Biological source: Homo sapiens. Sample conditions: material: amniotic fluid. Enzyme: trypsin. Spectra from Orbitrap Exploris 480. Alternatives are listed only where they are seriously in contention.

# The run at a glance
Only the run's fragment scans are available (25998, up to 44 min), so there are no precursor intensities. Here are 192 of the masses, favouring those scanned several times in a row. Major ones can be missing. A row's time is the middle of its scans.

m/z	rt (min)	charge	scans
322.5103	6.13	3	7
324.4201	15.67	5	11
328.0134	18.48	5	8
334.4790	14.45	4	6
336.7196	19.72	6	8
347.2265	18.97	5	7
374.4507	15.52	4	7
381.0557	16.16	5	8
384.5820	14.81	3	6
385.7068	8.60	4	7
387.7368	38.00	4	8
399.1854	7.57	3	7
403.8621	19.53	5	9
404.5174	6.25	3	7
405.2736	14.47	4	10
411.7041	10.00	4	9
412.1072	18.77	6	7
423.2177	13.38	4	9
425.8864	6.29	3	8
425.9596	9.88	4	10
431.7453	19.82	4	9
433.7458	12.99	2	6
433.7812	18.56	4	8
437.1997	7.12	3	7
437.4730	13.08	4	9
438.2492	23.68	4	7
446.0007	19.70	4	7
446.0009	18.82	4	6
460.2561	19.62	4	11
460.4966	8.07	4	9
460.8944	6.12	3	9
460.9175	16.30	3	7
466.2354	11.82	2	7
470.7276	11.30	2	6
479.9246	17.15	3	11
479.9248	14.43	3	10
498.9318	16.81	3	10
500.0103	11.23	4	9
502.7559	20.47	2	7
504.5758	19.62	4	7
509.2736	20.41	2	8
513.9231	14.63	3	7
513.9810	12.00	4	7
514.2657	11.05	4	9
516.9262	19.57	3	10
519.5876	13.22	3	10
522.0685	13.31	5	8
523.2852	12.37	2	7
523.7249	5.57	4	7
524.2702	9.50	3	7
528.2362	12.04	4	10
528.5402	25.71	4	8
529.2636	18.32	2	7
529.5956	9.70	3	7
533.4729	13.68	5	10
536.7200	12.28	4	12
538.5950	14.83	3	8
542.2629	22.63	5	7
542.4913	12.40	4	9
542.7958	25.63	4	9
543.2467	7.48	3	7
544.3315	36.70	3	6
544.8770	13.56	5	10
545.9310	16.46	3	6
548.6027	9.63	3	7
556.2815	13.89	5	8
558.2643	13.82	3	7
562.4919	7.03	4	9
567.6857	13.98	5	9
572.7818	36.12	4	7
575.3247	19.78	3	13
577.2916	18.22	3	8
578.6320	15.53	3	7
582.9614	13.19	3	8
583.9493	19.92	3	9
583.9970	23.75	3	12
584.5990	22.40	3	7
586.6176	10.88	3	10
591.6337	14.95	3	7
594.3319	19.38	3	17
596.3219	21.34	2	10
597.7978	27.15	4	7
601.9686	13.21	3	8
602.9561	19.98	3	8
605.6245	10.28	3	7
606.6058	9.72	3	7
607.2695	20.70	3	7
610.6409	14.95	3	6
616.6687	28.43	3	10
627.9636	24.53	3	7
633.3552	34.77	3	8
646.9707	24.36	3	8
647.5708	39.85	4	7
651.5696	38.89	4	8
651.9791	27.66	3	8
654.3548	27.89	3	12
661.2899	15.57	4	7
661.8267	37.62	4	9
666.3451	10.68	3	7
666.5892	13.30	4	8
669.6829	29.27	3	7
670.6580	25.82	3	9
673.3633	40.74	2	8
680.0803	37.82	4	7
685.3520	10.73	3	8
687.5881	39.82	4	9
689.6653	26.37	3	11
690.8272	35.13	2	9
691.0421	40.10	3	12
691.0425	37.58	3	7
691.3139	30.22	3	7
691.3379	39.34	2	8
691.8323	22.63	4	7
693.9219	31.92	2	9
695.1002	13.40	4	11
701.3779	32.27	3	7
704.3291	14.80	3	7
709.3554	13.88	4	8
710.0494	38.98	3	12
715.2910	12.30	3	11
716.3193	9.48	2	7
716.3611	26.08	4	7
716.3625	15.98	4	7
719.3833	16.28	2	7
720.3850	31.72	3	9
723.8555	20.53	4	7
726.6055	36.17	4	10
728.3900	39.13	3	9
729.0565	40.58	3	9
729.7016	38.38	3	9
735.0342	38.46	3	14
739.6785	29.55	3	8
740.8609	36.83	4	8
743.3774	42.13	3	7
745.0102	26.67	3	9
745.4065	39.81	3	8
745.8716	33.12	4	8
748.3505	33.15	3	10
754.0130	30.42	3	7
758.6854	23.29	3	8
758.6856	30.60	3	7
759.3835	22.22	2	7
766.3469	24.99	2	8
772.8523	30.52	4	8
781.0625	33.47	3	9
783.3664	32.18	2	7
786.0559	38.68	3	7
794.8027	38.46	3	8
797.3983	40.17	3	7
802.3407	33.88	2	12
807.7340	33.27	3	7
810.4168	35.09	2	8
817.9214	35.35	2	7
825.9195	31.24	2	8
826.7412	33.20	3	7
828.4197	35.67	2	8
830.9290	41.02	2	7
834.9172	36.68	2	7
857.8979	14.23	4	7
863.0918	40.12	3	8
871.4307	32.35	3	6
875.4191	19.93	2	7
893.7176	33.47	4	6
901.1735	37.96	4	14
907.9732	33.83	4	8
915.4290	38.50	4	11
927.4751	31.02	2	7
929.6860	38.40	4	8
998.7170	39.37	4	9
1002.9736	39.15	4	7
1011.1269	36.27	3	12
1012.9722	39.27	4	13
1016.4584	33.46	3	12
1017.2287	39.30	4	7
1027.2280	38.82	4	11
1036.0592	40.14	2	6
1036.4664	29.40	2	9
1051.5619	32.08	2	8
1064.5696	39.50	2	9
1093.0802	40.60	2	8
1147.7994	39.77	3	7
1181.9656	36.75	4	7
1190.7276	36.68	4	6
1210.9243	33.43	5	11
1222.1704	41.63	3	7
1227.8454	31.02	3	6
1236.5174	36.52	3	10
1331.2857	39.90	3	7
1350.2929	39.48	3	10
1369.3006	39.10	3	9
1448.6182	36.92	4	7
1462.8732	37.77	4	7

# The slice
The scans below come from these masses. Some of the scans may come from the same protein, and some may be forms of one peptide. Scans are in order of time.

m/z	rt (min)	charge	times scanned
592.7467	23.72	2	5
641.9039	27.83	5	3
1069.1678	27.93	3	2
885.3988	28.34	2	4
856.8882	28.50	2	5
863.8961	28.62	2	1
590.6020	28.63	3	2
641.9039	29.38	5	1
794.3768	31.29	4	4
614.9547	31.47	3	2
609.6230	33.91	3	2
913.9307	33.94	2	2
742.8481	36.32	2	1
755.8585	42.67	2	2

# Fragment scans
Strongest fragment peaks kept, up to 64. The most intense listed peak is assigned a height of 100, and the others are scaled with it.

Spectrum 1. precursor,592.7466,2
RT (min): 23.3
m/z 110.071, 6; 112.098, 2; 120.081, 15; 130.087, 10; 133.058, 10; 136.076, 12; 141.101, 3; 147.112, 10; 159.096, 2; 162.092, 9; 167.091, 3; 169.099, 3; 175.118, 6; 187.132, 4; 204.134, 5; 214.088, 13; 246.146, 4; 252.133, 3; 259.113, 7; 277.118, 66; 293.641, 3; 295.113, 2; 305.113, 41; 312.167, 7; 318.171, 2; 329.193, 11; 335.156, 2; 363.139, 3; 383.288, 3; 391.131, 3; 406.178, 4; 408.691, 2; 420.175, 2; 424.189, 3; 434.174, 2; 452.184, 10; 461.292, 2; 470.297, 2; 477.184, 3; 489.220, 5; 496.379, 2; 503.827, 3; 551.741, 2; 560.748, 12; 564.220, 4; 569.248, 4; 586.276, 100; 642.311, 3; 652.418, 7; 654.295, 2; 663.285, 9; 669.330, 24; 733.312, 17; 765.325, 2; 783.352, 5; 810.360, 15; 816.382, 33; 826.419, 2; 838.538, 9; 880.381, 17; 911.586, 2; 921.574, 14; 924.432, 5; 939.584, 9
What it could be:
#1 [Delta:H(2)C(2)]-DYFM[Oxidation]PC[Carbamidomethyl]PGR (0.85)
From: Hemopexin (HPX, P02790)
Peak assignments:
y5	586.28
a2	277.12
b2	305.11
y7-CH4SO	816.38
y7	880.38
y6	733.31
immonium F	120.08
precursor-CH4SO^2	560.75
immonium Y	136.08
y3	329.19
b3	452.18
y3-NH3	312.17
y1	175.12
y4	489.22
y5-NH3	569.25
y5^2	293.64
a3	424.19
b3-H2O	434.17
int. FM[Oxidation]	295.11

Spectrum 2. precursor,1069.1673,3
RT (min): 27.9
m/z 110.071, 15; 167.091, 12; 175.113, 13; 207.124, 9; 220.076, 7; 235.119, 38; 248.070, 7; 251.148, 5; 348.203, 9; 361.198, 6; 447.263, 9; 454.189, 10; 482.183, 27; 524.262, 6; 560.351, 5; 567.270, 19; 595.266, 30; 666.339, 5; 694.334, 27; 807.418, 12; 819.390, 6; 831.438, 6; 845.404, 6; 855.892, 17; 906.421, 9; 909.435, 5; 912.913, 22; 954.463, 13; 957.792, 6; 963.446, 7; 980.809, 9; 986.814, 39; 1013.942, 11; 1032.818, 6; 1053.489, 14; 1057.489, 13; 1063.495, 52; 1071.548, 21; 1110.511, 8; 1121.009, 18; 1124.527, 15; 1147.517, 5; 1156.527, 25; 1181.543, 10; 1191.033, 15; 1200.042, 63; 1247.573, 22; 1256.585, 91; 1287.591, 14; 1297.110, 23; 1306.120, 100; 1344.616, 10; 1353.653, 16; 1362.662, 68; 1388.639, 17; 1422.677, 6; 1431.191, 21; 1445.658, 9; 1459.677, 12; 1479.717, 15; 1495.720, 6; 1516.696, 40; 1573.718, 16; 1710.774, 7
What it could be:
#1 C[Carbamidomethyl]SPHLVLSALTSDNH[Carbamidomethyl]GATYAFSGTHYWR (0.75)
From: Hemopexin (HPX, P02790), if the peptide is right
Peak assignments:
y23^2	1306.12
y22^2	1256.59
y24^2	1362.66
y21^2	1200.04
precursor-NH3^3	1063.50
y13	1516.70
y26^3	986.81
int. PH	235.12
b5	595.27
b6	694.33
b4	482.18
y20^2	1156.53
y23-H2O^2	1297.11
y15^2	912.91
y22-H2O^2	1247.57
y25^2	1431.19
a5	567.27
y19^2	1121.01
y14^2	855.89
y11	1388.64
y24-H2O^2	1353.65
immonium H	110.07
y26^2	1479.72
y9	1124.53
y21-H2O^2	1191.03
y10	1287.59
y8	1053.49
y25^3	954.46
b7	807.42
y12	1459.68
y17^2	1013.94
a4	454.19
int. PH-CO	207.12
y7	906.42
int. PHL	348.20
a2	220.08
b2	248.07
y14	1710.77
b15^2	845.40
y3	524.26
y6	819.39
y25-NH3^2	1422.68
b14	1495.72
y2	361.20
int. HL	251.15
b17^2	909.44
a6	666.34
y20-H2O^2	1147.52

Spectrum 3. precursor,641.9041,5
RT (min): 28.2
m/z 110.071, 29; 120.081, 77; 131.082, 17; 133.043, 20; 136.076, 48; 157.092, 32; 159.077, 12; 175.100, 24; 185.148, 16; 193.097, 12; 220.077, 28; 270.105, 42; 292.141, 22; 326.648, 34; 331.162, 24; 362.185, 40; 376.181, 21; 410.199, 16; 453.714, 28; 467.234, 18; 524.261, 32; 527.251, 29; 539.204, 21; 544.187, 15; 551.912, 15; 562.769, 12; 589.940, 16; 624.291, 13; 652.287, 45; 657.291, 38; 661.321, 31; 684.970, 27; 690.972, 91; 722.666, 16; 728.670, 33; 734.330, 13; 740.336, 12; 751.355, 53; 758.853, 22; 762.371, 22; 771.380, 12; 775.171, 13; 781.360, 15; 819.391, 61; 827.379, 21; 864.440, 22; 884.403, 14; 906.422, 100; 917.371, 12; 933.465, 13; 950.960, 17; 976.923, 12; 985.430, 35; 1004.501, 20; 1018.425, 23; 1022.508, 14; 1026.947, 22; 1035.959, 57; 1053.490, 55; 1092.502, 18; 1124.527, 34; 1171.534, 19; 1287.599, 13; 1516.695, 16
What it could be:
#1 C[Carbamidomethyl]SPH[Carbamidomethyl]LVLSALTSDNHGATYAFSGTHYWR (0.65)
#2 [Carbamidomethyl]-C[Carbamidomethyl]SPHLVLSALTSDNHGATYAFSGTHYWR (0.10)
From: Hemopexin (HPX, P02790), if the peptide is right
Peak assignments for the first candidate:
y7	906.42
y18^3	690.97
immonium F	120.08
y6	819.39
y18^2	1035.96
y8	1053.49
b6	751.36
immonium Y	136.08
b5	652.29
b4^2	270.11
y17^3	657.29
y17^2	985.43
b5^2	326.65
y9	1124.53
y19^3	728.67
y3	524.26
y4	661.32
immonium H	110.07
y8^2	527.25
y7^2	453.71
a2	220.08
y4^2	331.16
y18-H2O^2	1026.95
int. PH[Carbamidomethyl]	292.14
b7	864.44
y13^2	758.85
y5	762.37
y14^2	827.38
b4	539.20
b6^2	376.18
b9-H2O	1004.50
a1	133.04
y21^2	1171.53
b8-H2O^2	467.23
y19^2	1092.50
b18-H2O^2	950.96
int. SA-CO	131.08
y15^3	589.94
y13	1516.70
y6^2	410.20
y21^3	781.36
y15^2	884.40
b9	1022.51
y10	1287.60
a5	624.29
b8-H2O	933.47
y9^2	562.77
y17-NH3^2	976.92
int. SA	159.08

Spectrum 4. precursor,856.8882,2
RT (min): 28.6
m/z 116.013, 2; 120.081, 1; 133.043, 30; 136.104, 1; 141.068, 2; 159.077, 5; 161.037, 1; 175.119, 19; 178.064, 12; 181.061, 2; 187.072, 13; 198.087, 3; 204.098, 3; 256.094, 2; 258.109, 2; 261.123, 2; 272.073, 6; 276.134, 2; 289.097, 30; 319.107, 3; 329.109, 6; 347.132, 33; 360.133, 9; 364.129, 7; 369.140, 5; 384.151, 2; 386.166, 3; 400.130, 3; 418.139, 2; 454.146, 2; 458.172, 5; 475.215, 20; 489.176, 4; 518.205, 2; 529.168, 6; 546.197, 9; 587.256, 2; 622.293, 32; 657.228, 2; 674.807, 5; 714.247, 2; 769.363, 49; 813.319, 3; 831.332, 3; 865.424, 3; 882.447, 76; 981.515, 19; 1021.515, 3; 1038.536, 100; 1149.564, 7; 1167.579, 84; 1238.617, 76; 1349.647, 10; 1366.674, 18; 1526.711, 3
What it could be:
#1 GEC[Carbamidomethyl]QAEGVLFFQGDR (0.99)
From: Hemopexin (HPX, P02790)
Peak assignments:
y9	1038.54
y10	1167.58
y7	882.45
y11	1238.62
y6	769.36
y5	622.29
int. C[Carbamidomethyl]Q	289.10
immonium C(cam)	133.04
y8	981.52
y1	175.12
y12	1366.67
b2	187.07
y12-NH3	1349.65
int. C[Carbamidomethyl]QA	360.13
b5	546.20
y10-H2O	1149.56
b5-NH3	529.17
a2	159.08
int. EC[Carbamidomethyl]QA	489.18
y13	1526.71
int. EC[Carbamidomethyl]Q-H2O	400.13
int. QAEG	386.17
y9-NH3	1021.52
y7-NH3	865.42
b8	831.33
b8-H2O	813.32
a3	319.11
int. EC[Carbamidomethyl]Q	418.14
b7-H2O	714.25
b6-H2O	657.23
a5	518.21
int. AEG	258.11
int. FQ	276.13
immonium F	120.08

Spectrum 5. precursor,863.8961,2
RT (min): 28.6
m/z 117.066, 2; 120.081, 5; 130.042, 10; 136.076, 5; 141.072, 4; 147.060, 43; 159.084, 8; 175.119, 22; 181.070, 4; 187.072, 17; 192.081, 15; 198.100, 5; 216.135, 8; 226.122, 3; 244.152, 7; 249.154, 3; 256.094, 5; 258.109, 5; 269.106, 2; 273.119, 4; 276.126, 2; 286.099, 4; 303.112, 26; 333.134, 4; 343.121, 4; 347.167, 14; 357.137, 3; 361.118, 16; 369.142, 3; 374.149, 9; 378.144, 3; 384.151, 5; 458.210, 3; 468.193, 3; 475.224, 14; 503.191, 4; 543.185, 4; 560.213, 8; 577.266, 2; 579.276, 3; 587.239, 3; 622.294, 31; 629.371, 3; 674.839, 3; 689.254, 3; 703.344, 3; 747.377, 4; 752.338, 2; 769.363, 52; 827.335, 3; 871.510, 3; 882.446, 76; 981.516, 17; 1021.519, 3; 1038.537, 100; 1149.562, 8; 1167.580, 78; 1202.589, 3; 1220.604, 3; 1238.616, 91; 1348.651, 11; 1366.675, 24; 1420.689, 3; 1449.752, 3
Against scan 4, this peptide measures about 14.02 Da heavier. Recurring here: scan 4's y5, y6, y7, y8, y9, y10, y11 and y12. Shifted by that mass: that scan's b5 to 560.21.
What it could be:
#1 GEC[Propionamide]QAEGVLFFQGDR (0.75)
From: Hemopexin (HPX, P02790), if the peptide is right
Peak assignments:
y9	1038.54
y11	1238.62
y10	1167.58
y7	882.45
y6	769.36
y5	622.29
int. C[Propionamide]Q	303.11
y12	1366.68
y1	175.12
y8	981.52
b2	187.07
b3	361.12
y4	475.22
y3	347.17
int. C[Propionamide]QA	374.15
y10-H2O	1149.56
b5	560.21
int. AEG	258.11
immonium F	120.08
int. EC[Propionamide]QA	503.19
y2-NH3	273.12
b5-NH3	543.19
b6	689.25
y11-H2O	1220.60
y12-H2O^2	674.84
b8-H2O	827.34
y9-NH3	1021.52
y6-NH3	752.34

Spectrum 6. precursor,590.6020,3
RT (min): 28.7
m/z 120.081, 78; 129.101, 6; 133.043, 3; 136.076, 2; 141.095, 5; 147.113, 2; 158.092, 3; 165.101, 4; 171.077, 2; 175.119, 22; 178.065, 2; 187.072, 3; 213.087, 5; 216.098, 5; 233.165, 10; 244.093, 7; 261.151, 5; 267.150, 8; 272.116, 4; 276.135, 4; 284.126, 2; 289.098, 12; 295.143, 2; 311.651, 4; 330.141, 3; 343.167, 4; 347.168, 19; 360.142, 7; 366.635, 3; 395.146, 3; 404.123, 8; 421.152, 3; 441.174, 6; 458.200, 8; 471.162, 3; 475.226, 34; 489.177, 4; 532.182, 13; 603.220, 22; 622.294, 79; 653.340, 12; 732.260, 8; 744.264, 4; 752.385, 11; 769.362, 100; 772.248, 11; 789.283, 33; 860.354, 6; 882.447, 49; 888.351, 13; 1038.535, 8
Against scan 4, this peptide measures about 57.02 Da heavier. The peaks in common include scan 4's y1, y5, y6, y7 and y9. Moved by the same mass: scan 4's b2 to 244.09, b5 to 603.22, b8 to 888.35.
What it could be:
#1 [Carbamidomethyl]-GEC[Carbamidomethyl]QAEGVLFFQGDR (0.70)
From: Hemopexin (HPX, P02790), if the peptide is right
Peak assignments:
y6	769.36
y5	622.29
immonium F	120.08
y7	882.45
y4	475.23
b7	789.28
b5	603.22
y1	175.12
y3	347.17
b8	888.35
b4	532.18
int. C[Carbamidomethyl]Q	289.10
y4-NH3	458.20
b3	404.12
b6	732.26
int. FF-CO	267.15
y9	1038.54
b2	244.09
a8	860.35
a2	216.10
y5^2	311.65
int. FQ	276.14
int. EC[Carbamidomethyl]QA	489.18
immonium C(cam)	133.04
int. EG	187.07
y3-NH3	330.14
y1-NH3	158.09
int. FF	295.14

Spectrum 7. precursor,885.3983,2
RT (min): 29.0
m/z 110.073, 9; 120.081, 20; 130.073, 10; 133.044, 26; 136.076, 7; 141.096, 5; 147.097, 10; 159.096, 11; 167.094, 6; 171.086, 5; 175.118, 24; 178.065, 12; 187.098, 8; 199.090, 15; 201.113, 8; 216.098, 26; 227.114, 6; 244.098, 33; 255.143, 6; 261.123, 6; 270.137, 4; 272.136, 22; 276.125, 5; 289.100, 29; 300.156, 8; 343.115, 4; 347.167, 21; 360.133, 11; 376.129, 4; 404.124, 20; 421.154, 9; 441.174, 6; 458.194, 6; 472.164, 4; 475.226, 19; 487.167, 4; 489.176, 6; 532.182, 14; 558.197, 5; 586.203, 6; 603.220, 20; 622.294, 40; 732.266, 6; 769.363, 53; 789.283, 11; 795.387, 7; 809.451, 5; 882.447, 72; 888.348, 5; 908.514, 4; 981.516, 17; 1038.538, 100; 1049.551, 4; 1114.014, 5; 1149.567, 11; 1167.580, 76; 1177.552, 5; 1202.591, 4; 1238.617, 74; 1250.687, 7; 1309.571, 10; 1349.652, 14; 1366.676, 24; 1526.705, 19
Relative to scan 4, the neutral mass is about 57.02 Da heavier. Recurring here: scan 4's y6, y7, y8, y9, y10, y11, y12 and y13. Shifted by that mass: that scan's b5 to 603.22, b8 to 888.35.
What it could be:
#1 [Carbamidomethyl]-GEC[Carbamidomethyl]QAEGVLFFQGDR (0.65)
#2 GE[Carbamidomethyl]C[Carbamidomethyl]QAEGVLFFQGDR (0.10)
From: Hemopexin (HPX, P02790), if the peptide is right
Peak assignments for the first candidate:
y9	1038.54
y10	1167.58
y11	1238.62
y7	882.45
y6	769.36
y5	622.29
immonium C(cam)	133.04
a2	216.10
y1	175.12
y12	1366.68
y2-H2O	272.14
y3	347.17
b3	404.12
b5	603.22
immonium F	120.08
y4	475.23
y13	1526.71
y8	981.52
y12-NH3	1349.65
b4	532.18
b7	789.28
y10-H2O	1149.57
int. C[Carbamidomethyl]QA	360.13
b6	732.27
int. EC[Carbamidomethyl]QA	489.18
b8	888.35
a3	376.13

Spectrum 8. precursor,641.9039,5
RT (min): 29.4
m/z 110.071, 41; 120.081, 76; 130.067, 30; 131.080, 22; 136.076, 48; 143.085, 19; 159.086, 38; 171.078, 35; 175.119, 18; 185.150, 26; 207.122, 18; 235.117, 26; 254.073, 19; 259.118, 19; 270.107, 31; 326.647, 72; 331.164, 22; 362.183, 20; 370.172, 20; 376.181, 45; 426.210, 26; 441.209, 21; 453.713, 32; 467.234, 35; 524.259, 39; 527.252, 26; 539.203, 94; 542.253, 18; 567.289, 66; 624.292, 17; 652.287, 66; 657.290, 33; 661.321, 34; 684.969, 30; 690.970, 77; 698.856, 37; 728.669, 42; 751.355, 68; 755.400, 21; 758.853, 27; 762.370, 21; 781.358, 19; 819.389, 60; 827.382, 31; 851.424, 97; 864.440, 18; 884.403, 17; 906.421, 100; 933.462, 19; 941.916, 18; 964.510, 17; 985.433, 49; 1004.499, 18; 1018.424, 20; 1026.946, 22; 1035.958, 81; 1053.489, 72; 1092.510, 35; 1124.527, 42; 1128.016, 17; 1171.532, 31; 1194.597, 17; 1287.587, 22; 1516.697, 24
What it could be:
#1 C[Carbamidomethyl]SPH[Carbamidomethyl]LVLSALTSDNHGATYAFSGTHYWR (0.60)
#2 [Carbamidomethyl]-C[Carbamidomethyl]SPHLVLSALTSDNHGATYAFSGTHYWR (0.10)
From: Hemopexin (HPX, P02790), if the peptide is right
Peak assignments for the first candidate:
y7	906.42
b4	539.20
y18^2	1035.96
y18^3	690.97
immonium F	120.08
y8	1053.49
b5^2	326.65
b6	751.36
b5	652.29
y6	819.39
y17^2	985.43
immonium Y	136.08
b6^2	376.18
y9	1124.53
y19^3	728.67
immonium H	110.07
y3	524.26
b8-H2O^2	467.23
y4	661.32
y17^3	657.29
y7^2	453.71
b4^2	270.11
y14^2	827.38
y21^2	1171.53
y13^2	758.85
y8^2	527.25
y13	1516.70
y10	1287.59
y18-H2O^2	1026.95
y4^2	331.16
y5	762.37
y21^3	781.36
b8-H2O	933.46
y16^2	941.92
b7	864.44
b9-H2O	1004.50
y1	175.12
a5	624.29
y20^2	1128.02
y15^2	884.40

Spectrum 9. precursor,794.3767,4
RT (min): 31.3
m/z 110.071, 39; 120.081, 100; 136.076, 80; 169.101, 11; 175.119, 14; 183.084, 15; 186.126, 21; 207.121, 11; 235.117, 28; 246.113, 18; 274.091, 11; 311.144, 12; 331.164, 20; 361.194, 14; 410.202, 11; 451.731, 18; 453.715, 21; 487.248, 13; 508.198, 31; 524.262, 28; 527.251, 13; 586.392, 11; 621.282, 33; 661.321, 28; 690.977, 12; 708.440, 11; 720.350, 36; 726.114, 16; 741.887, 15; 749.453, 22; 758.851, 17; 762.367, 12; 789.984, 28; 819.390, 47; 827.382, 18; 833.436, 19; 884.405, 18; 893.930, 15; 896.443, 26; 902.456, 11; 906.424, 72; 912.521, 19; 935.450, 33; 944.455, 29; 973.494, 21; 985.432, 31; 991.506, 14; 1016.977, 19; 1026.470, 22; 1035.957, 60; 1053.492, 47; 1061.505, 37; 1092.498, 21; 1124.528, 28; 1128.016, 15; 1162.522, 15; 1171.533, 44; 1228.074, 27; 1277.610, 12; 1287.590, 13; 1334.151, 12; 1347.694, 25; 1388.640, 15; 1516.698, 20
What it could be:
#1 [Delta:H(2)C(2)]-C[Carbamidomethyl]SPHLVLSALTSDNHGATYAFSGTHYWR (0.85)
From: Hemopexin (HPX, P02790)
Peak assignments:
immonium F	120.08
immonium Y	136.08
y7	906.42
y18^2	1035.96
y8	1053.49
y6	819.39
y21^2	1171.53
immonium H	110.07
b20^2	1061.51
b6	720.35
b5	621.28
y25^3	935.45
b4	508.20
y17^2	985.43
b18^2	944.46
y4	661.32
y3	524.26
int. PH	235.12
y9	1124.53
y22^2	1228.07
y19^2	1092.50
y7^2	453.72
b9-H2O	973.49
y4^2	331.16
y13	1516.70
b7	833.44
b19-H2O^2	1016.98
y15^2	884.41
y14^2	827.38
b8-H2O^2	451.73
y13^2	758.85
y21-H2O^2	1162.52
y20^2	1128.02
b17^2	893.93
y11	1388.64
b9	991.51
y1	175.12
y8^2	527.25
b9-H2O^2	487.25
y10	1287.59
y23^2	1277.61
y24^2	1334.15
b5^2	311.14
y18^3	690.98
y5	762.37
b8-H2O	902.46
y6^2	410.20

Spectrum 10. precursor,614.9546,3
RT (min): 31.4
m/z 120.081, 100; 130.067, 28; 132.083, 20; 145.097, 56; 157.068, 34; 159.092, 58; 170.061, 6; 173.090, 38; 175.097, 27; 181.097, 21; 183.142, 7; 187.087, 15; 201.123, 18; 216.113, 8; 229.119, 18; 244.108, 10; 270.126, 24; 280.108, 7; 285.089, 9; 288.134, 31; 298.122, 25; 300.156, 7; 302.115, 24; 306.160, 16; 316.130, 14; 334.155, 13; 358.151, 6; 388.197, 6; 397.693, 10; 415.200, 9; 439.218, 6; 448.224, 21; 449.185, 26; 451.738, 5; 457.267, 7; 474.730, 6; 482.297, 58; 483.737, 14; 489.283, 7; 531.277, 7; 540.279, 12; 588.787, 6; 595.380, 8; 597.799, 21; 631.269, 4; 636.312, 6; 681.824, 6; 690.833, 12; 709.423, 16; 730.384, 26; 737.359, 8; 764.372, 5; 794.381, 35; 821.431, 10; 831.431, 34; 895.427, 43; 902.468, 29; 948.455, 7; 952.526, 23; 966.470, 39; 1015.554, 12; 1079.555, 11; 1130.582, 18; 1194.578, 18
What it could be:
#1 EWFWDLATGTM[Oxidation]K[Carbamidomethyl]ER (0.60)
#2 EWFWDLATGTM[Oxidation]KE[Carbamidomethyl]R (0.10)
From: Hemopexin (HPX, P02790), if the peptide is right
Peak assignments for the first candidate:
immonium F	120.08
immonium W	159.09
y7	895.43
y8	966.47
y6	794.38
y7-CH4SO	831.43
a2	288.13
y8-CH4SO	902.47
int. FWD	449.19
y6-CH4SO	730.38
b2-H2O	298.12
int. WD	302.12
y10^2	597.80
y7^2	448.22
int. DL-CO	201.12
y10	1194.58
y10-CH4SO	1130.58
int. DL	229.12
int. WF-CO	306.16
b2	316.13
y8^2	483.74
int. WF	334.16
y11^2	690.83
y9^2	540.28
y9-CH4SO	1015.55
y9	1079.56
y6^2	397.69
int. WDL	415.20
y5	737.36
y8-H2O	948.46
int. DLA	300.16
y3	489.28
y9-H2O^2	531.28
y8-H2O^2	474.73
y11-H2O^2	681.82
y10-H2O^2	588.79
y4	636.31
y7-H2O^2	439.22
y8-CH4SO^2	451.74
y12^2	764.37
b4-H2O	631.27

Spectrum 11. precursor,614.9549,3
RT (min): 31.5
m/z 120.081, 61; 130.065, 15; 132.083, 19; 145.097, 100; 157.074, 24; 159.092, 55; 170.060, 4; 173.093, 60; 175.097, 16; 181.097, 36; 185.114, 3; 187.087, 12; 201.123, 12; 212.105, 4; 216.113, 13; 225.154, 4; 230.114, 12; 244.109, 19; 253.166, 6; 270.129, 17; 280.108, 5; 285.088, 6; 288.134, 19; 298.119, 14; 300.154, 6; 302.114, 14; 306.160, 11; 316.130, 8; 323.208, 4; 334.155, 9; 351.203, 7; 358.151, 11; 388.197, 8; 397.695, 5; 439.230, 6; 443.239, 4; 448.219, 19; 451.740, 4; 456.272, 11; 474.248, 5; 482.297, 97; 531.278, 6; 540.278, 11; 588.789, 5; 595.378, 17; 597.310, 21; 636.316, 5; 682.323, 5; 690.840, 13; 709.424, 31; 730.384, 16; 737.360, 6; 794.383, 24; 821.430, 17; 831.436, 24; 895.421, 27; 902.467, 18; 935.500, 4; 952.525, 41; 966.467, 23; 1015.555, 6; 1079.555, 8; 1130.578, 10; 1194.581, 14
What it could be:
#1 EWFWDLATGTM[Oxidation]K[Carbamidomethyl]ER (0.60)
#2 EWFWDLATGTM[Oxidation]KE[Carbamidomethyl]R (0.10)
From: Hemopexin (HPX, P02790), if the peptide is right
Peak assignments for the first candidate:
immonium F	120.08
immonium W	159.09
y7	895.42
y6	794.38
y7-CH4SO	831.44
y8	966.47
y7^2	448.22
a2	288.13
y8-CH4SO	902.47
y6-CH4SO	730.38
y10	1194.58
b2-H2O	298.12
y11^2	690.84
int. ATG	230.11
y9^2	540.28
y10-CH4SO	1130.58
y9	1079.56
b2	316.13
int. DLA	300.15
y9-CH4SO	1015.56
y9-H2O^2	531.28
y5	737.36
y11-NH3^2	682.32
y10-H2O^2	588.79
y6^2	397.70
y4	636.32
int. ATG-H2O	212.11

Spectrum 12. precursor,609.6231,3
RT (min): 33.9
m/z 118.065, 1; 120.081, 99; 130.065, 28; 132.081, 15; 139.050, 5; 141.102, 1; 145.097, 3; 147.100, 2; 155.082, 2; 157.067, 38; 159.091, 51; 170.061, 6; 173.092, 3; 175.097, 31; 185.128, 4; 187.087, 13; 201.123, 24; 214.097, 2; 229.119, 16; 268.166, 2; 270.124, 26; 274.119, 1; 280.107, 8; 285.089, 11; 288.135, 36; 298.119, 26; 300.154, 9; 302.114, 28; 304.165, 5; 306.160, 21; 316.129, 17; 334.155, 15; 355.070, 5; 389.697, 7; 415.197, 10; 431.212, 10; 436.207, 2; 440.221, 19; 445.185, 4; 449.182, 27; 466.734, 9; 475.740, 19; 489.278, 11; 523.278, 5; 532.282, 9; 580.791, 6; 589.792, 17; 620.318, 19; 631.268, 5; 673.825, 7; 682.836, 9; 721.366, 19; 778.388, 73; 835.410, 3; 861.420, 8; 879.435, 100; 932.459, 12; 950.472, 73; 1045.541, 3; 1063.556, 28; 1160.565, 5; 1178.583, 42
What it could be:
#1 EWFWDLATGTMK[Carbamidomethyl]ER (0.85)
From: Hemopexin (HPX, P02790)
Peak assignments:
y7	879.44
immonium F	120.08
y6	778.39
y8	950.47
immonium W	159.09
y10	1178.58
a2	288.14
y9	1063.56
int. WD	302.11
int. FWD	449.18
b2-H2O	298.12
int. DL-CO	201.12
int. WF-CO	306.16
y8^2	475.74
y7^2	440.22
y5	721.37
y4	620.32
y10^2	589.79
b2	316.13
int. DL	229.12
int. WF	334.16
y8-H2O	932.46
y3	489.28
y7-H2O^2	431.21
int. WDL	415.20
int. DLA	300.15
y8-H2O^2	466.73
y11^2	682.84
y9^2	532.28
y7-H2O	861.42
y11-H2O^2	673.83
y6^2	389.70
y10-H2O^2	580.79
y10-H2O	1160.57
y9-H2O^2	523.28
y2	304.17
b4-H2O	631.27
int. LA	185.13
b3-H2O	445.19
int. AT	173.09
y9-H2O	1045.54
int. AT-CO	145.10
int. AT-H2O	155.08
int. WD-CO	274.12

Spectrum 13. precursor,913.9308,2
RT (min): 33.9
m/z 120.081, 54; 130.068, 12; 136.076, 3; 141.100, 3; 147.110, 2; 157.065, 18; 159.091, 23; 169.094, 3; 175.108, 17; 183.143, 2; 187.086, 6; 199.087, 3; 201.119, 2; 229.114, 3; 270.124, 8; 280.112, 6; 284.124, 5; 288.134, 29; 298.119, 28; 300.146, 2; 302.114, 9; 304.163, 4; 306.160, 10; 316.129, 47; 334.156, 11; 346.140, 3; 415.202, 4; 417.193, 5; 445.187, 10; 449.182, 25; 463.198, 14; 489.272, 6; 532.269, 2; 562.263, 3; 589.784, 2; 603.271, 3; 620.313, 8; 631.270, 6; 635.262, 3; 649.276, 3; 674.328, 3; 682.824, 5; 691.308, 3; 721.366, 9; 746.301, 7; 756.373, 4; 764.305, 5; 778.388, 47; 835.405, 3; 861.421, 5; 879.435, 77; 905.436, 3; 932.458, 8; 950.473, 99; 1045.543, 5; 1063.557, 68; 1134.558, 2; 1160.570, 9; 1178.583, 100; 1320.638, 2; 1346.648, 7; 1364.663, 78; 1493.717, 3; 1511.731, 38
Same neutral mass as scan 12, in a different charge state and at about the same time. Recurring here: scan 12's y2, y4, y5, y6, y7, y8, y9 and y10.
What it could be:
#1 EWFWDLATGTMK[Carbamidomethyl]ER (0.70)
From: Hemopexin (HPX, P02790), if the peptide is right
Peak assignments:
y10	1178.58
y8	950.47
y11	1364.66
y7	879.44
y9	1063.56
immonium F	120.08
b2	316.13
y6	778.39
y12	1511.73
a2	288.13
b2-H2O	298.12
int. FWD	449.18
immonium W	159.09
b3	463.20
int. WF	334.16
b3-H2O	445.19
int. WF-CO	306.16
y10-H2O	1160.57
y5	721.37
int. WD	302.11
y8-H2O	932.46
y4	620.31
y11-H2O	1346.65
b4-H2O	631.27
y7-H2O	861.42
y9-H2O	1045.54
b5	764.31
y2	304.16
y12^2	756.37
b4	649.28
y12-H2O	1493.72
int. FWDL	562.26
int. WFWD	635.26
y11-NH3^2	674.33

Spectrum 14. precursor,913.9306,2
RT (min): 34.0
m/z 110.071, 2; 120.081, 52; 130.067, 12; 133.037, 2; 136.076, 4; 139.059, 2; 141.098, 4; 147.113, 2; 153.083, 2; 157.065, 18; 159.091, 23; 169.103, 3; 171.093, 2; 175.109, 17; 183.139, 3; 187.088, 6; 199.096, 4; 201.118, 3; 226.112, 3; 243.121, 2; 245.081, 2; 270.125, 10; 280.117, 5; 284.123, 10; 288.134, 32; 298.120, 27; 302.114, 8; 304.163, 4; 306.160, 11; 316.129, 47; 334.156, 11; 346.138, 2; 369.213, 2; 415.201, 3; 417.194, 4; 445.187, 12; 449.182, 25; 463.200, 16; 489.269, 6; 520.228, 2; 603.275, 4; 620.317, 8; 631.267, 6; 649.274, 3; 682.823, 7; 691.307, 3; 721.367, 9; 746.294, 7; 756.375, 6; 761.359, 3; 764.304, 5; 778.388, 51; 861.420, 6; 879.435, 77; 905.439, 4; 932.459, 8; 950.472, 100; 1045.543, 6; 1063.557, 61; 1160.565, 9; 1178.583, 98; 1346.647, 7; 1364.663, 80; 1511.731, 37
The same neutral mass as scan 12, in a different charge state and at about the same time. Recurring here: that scan's y2, y4, y5, y6, y7, y8, y9 and y10.
What it could be:
#1 EWFWDLATGTMK[Carbamidomethyl]ER (0.70)
From: Hemopexin (HPX, P02790), if the peptide is right
Peak assignments:
y8	950.47
y10	1178.58
y11	1364.66
y7	879.44
y9	1063.56
immonium F	120.08
y6	778.39
b2	316.13
y12	1511.73
a2	288.13
b2-H2O	298.12
int. FWD	449.18
immonium W	159.09
b3	463.20
b3-H2O	445.19
int. WF-CO	306.16
int. WF	334.16
y10-H2O	1160.57
y5	721.37
y4	620.32
y8-H2O	932.46
int. WD	302.11
y11-H2O	1346.65
b5-H2O	746.29
b4-H2O	631.27
y9-H2O	1045.54
y7-H2O	861.42
y12^2	756.38
b5	764.30
y2	304.16
int. WDL	415.20
b4	649.27
y6-NH3	761.36

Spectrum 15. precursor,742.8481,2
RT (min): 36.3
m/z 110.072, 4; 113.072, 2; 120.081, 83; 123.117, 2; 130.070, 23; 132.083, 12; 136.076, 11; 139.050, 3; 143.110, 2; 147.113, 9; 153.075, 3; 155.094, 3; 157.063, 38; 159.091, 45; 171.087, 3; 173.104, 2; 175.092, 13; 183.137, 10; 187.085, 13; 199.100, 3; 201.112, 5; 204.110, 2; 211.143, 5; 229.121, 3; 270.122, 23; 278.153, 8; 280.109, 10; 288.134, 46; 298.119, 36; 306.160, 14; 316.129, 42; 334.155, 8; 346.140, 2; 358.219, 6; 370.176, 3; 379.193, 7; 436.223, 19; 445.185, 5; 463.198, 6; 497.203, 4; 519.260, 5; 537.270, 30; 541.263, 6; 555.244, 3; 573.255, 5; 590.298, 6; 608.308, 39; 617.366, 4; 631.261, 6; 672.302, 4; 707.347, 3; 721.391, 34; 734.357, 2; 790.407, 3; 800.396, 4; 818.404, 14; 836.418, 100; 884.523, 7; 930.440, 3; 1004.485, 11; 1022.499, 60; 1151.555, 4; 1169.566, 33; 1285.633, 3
Against scan 12, the neutral mass is about 342.17 Da lighter. The peaks in common include that scan's b2. Moved by the same mass: scan 12's y3 to 147.11 (y1 here), y4 to 278.15 (y2 here), y6 to 436.22 (y4 here), y7 to 537.27 (y5 here), y8 to 608.31 (y6 here).
What it could be:
#1 EWFWDLATGTMK (0.99)
From: Hemopexin (HPX, P02790)
Peak assignments:
y8	836.42
immonium F	120.08
y9	1022.50
a2	288.13
immonium W	159.09
b2	316.13
y6	608.31
b2-H2O	298.12
y7	721.39
y10	1169.57
y5	537.27
y4	436.22
int. WF-CO	306.16
y8-H2O	818.40
y9-H2O	1004.49
y1	147.11
int. WF	334.16
y2	278.15
b3	463.20
y6-H2O	590.30
b4-H2O	631.26
b3-H2O	445.19
y5-H2O	519.26
y10-H2O	1151.56
int. DL	229.12

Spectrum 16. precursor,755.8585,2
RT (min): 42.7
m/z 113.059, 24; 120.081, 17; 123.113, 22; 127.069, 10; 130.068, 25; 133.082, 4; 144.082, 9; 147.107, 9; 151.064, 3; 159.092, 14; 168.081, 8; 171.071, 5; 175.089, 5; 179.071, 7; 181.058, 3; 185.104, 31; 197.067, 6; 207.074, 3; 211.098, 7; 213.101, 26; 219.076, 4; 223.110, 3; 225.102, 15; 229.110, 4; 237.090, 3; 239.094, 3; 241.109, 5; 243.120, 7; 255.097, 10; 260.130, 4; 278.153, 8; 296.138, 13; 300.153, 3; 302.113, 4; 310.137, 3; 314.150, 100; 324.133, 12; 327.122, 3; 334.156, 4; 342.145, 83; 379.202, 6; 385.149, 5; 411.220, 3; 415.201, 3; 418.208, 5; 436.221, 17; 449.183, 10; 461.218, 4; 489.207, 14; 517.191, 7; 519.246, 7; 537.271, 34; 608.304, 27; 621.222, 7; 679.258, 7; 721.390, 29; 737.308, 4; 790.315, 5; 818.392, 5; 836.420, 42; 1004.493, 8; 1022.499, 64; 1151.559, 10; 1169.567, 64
Relative to scan 15, the neutral mass is about 26.02 Da heavier. Shared peaks include scan 15's y2, y4, y5, y6, y7, y8, y9 and y10. Shifted by that mass: that scan's b2 to 342.15, b3 to 489.21.
What it could be:
#1 [Delta:H(2)C(2)]-EWFWDLATGTMK (0.90)
From: Hemopexin (HPX, P02790)
Peak assignments:
a2	314.15
b2	342.15
y10	1169.57
y9	1022.50
y8	836.42
y5	537.27
y7	721.39
y6	608.30
immonium F	120.08
y4	436.22
b3	489.21
immonium W	159.09
b2-H2O	324.13
int. FWD	449.18
y10-H2O	1151.56
y9-H2O	1004.49
y2	278.15
y3	379.20
y4-H2O	418.21
b5	790.32
int. WF	334.16
int. WD	302.11
a3	461.22
int. WDL	415.20
int. DLA	300.15

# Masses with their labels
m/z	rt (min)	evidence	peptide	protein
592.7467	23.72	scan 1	[Delta:H(2)C(2)]-DYFM[Oxidation]PC[Carbamidomethyl]PGR	HPX
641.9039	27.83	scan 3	C[Carbamidomethyl]SPH[Carbamidomethyl]LVLSALTSDNHGATYAFSGTHYWR (uncertain)	HPX, if the peptide is right
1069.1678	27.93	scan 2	C[Carbamidomethyl]SPHLVLSALTSDNH[Carbamidomethyl]GATYAFSGTHYWR (uncertain)	HPX, if the peptide is right
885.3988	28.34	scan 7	[Carbamidomethyl]-GEC[Carbamidomethyl]QAEGVLFFQGDR (uncertain)	HPX, if the peptide is right
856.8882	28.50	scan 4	GEC[Carbamidomethyl]QAEGVLFFQGDR	HPX
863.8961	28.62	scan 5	GEC[Propionamide]QAEGVLFFQGDR (uncertain)	HPX, if the peptide is right
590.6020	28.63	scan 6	[Carbamidomethyl]-GEC[Carbamidomethyl]QAEGVLFFQGDR (uncertain)	HPX, if the peptide is right
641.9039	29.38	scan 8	C[Carbamidomethyl]SPH[Carbamidomethyl]LVLSALTSDNHGATYAFSGTHYWR (uncertain)	HPX, if the peptide is right
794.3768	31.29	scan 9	[Delta:H(2)C(2)]-C[Carbamidomethyl]SPHLVLSALTSDNHGATYAFSGTHYWR	HPX
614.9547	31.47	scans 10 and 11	EWFWDLATGTM[Oxidation]K[Carbamidomethyl]ER (uncertain)	HPX, if the peptide is right
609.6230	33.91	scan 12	EWFWDLATGTMK[Carbamidomethyl]ER	HPX
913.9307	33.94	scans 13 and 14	EWFWDLATGTMK[Carbamidomethyl]ER (uncertain)	HPX, if the peptide is right
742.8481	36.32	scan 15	EWFWDLATGTMK	HPX
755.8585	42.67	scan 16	[Delta:H(2)C(2)]-EWFWDLATGTMK	HPX

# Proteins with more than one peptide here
- Scans 1, 4, 9, 12, 15 and 16: 5 peptides of Hemopexin (HPX, P02790). These scans cover residues 152-180, 226-234 and 257-284 of its 462 residues. Scans 2, 3, 5, 6, 7, 8, 10, 11, 13 and 14 may belong here too.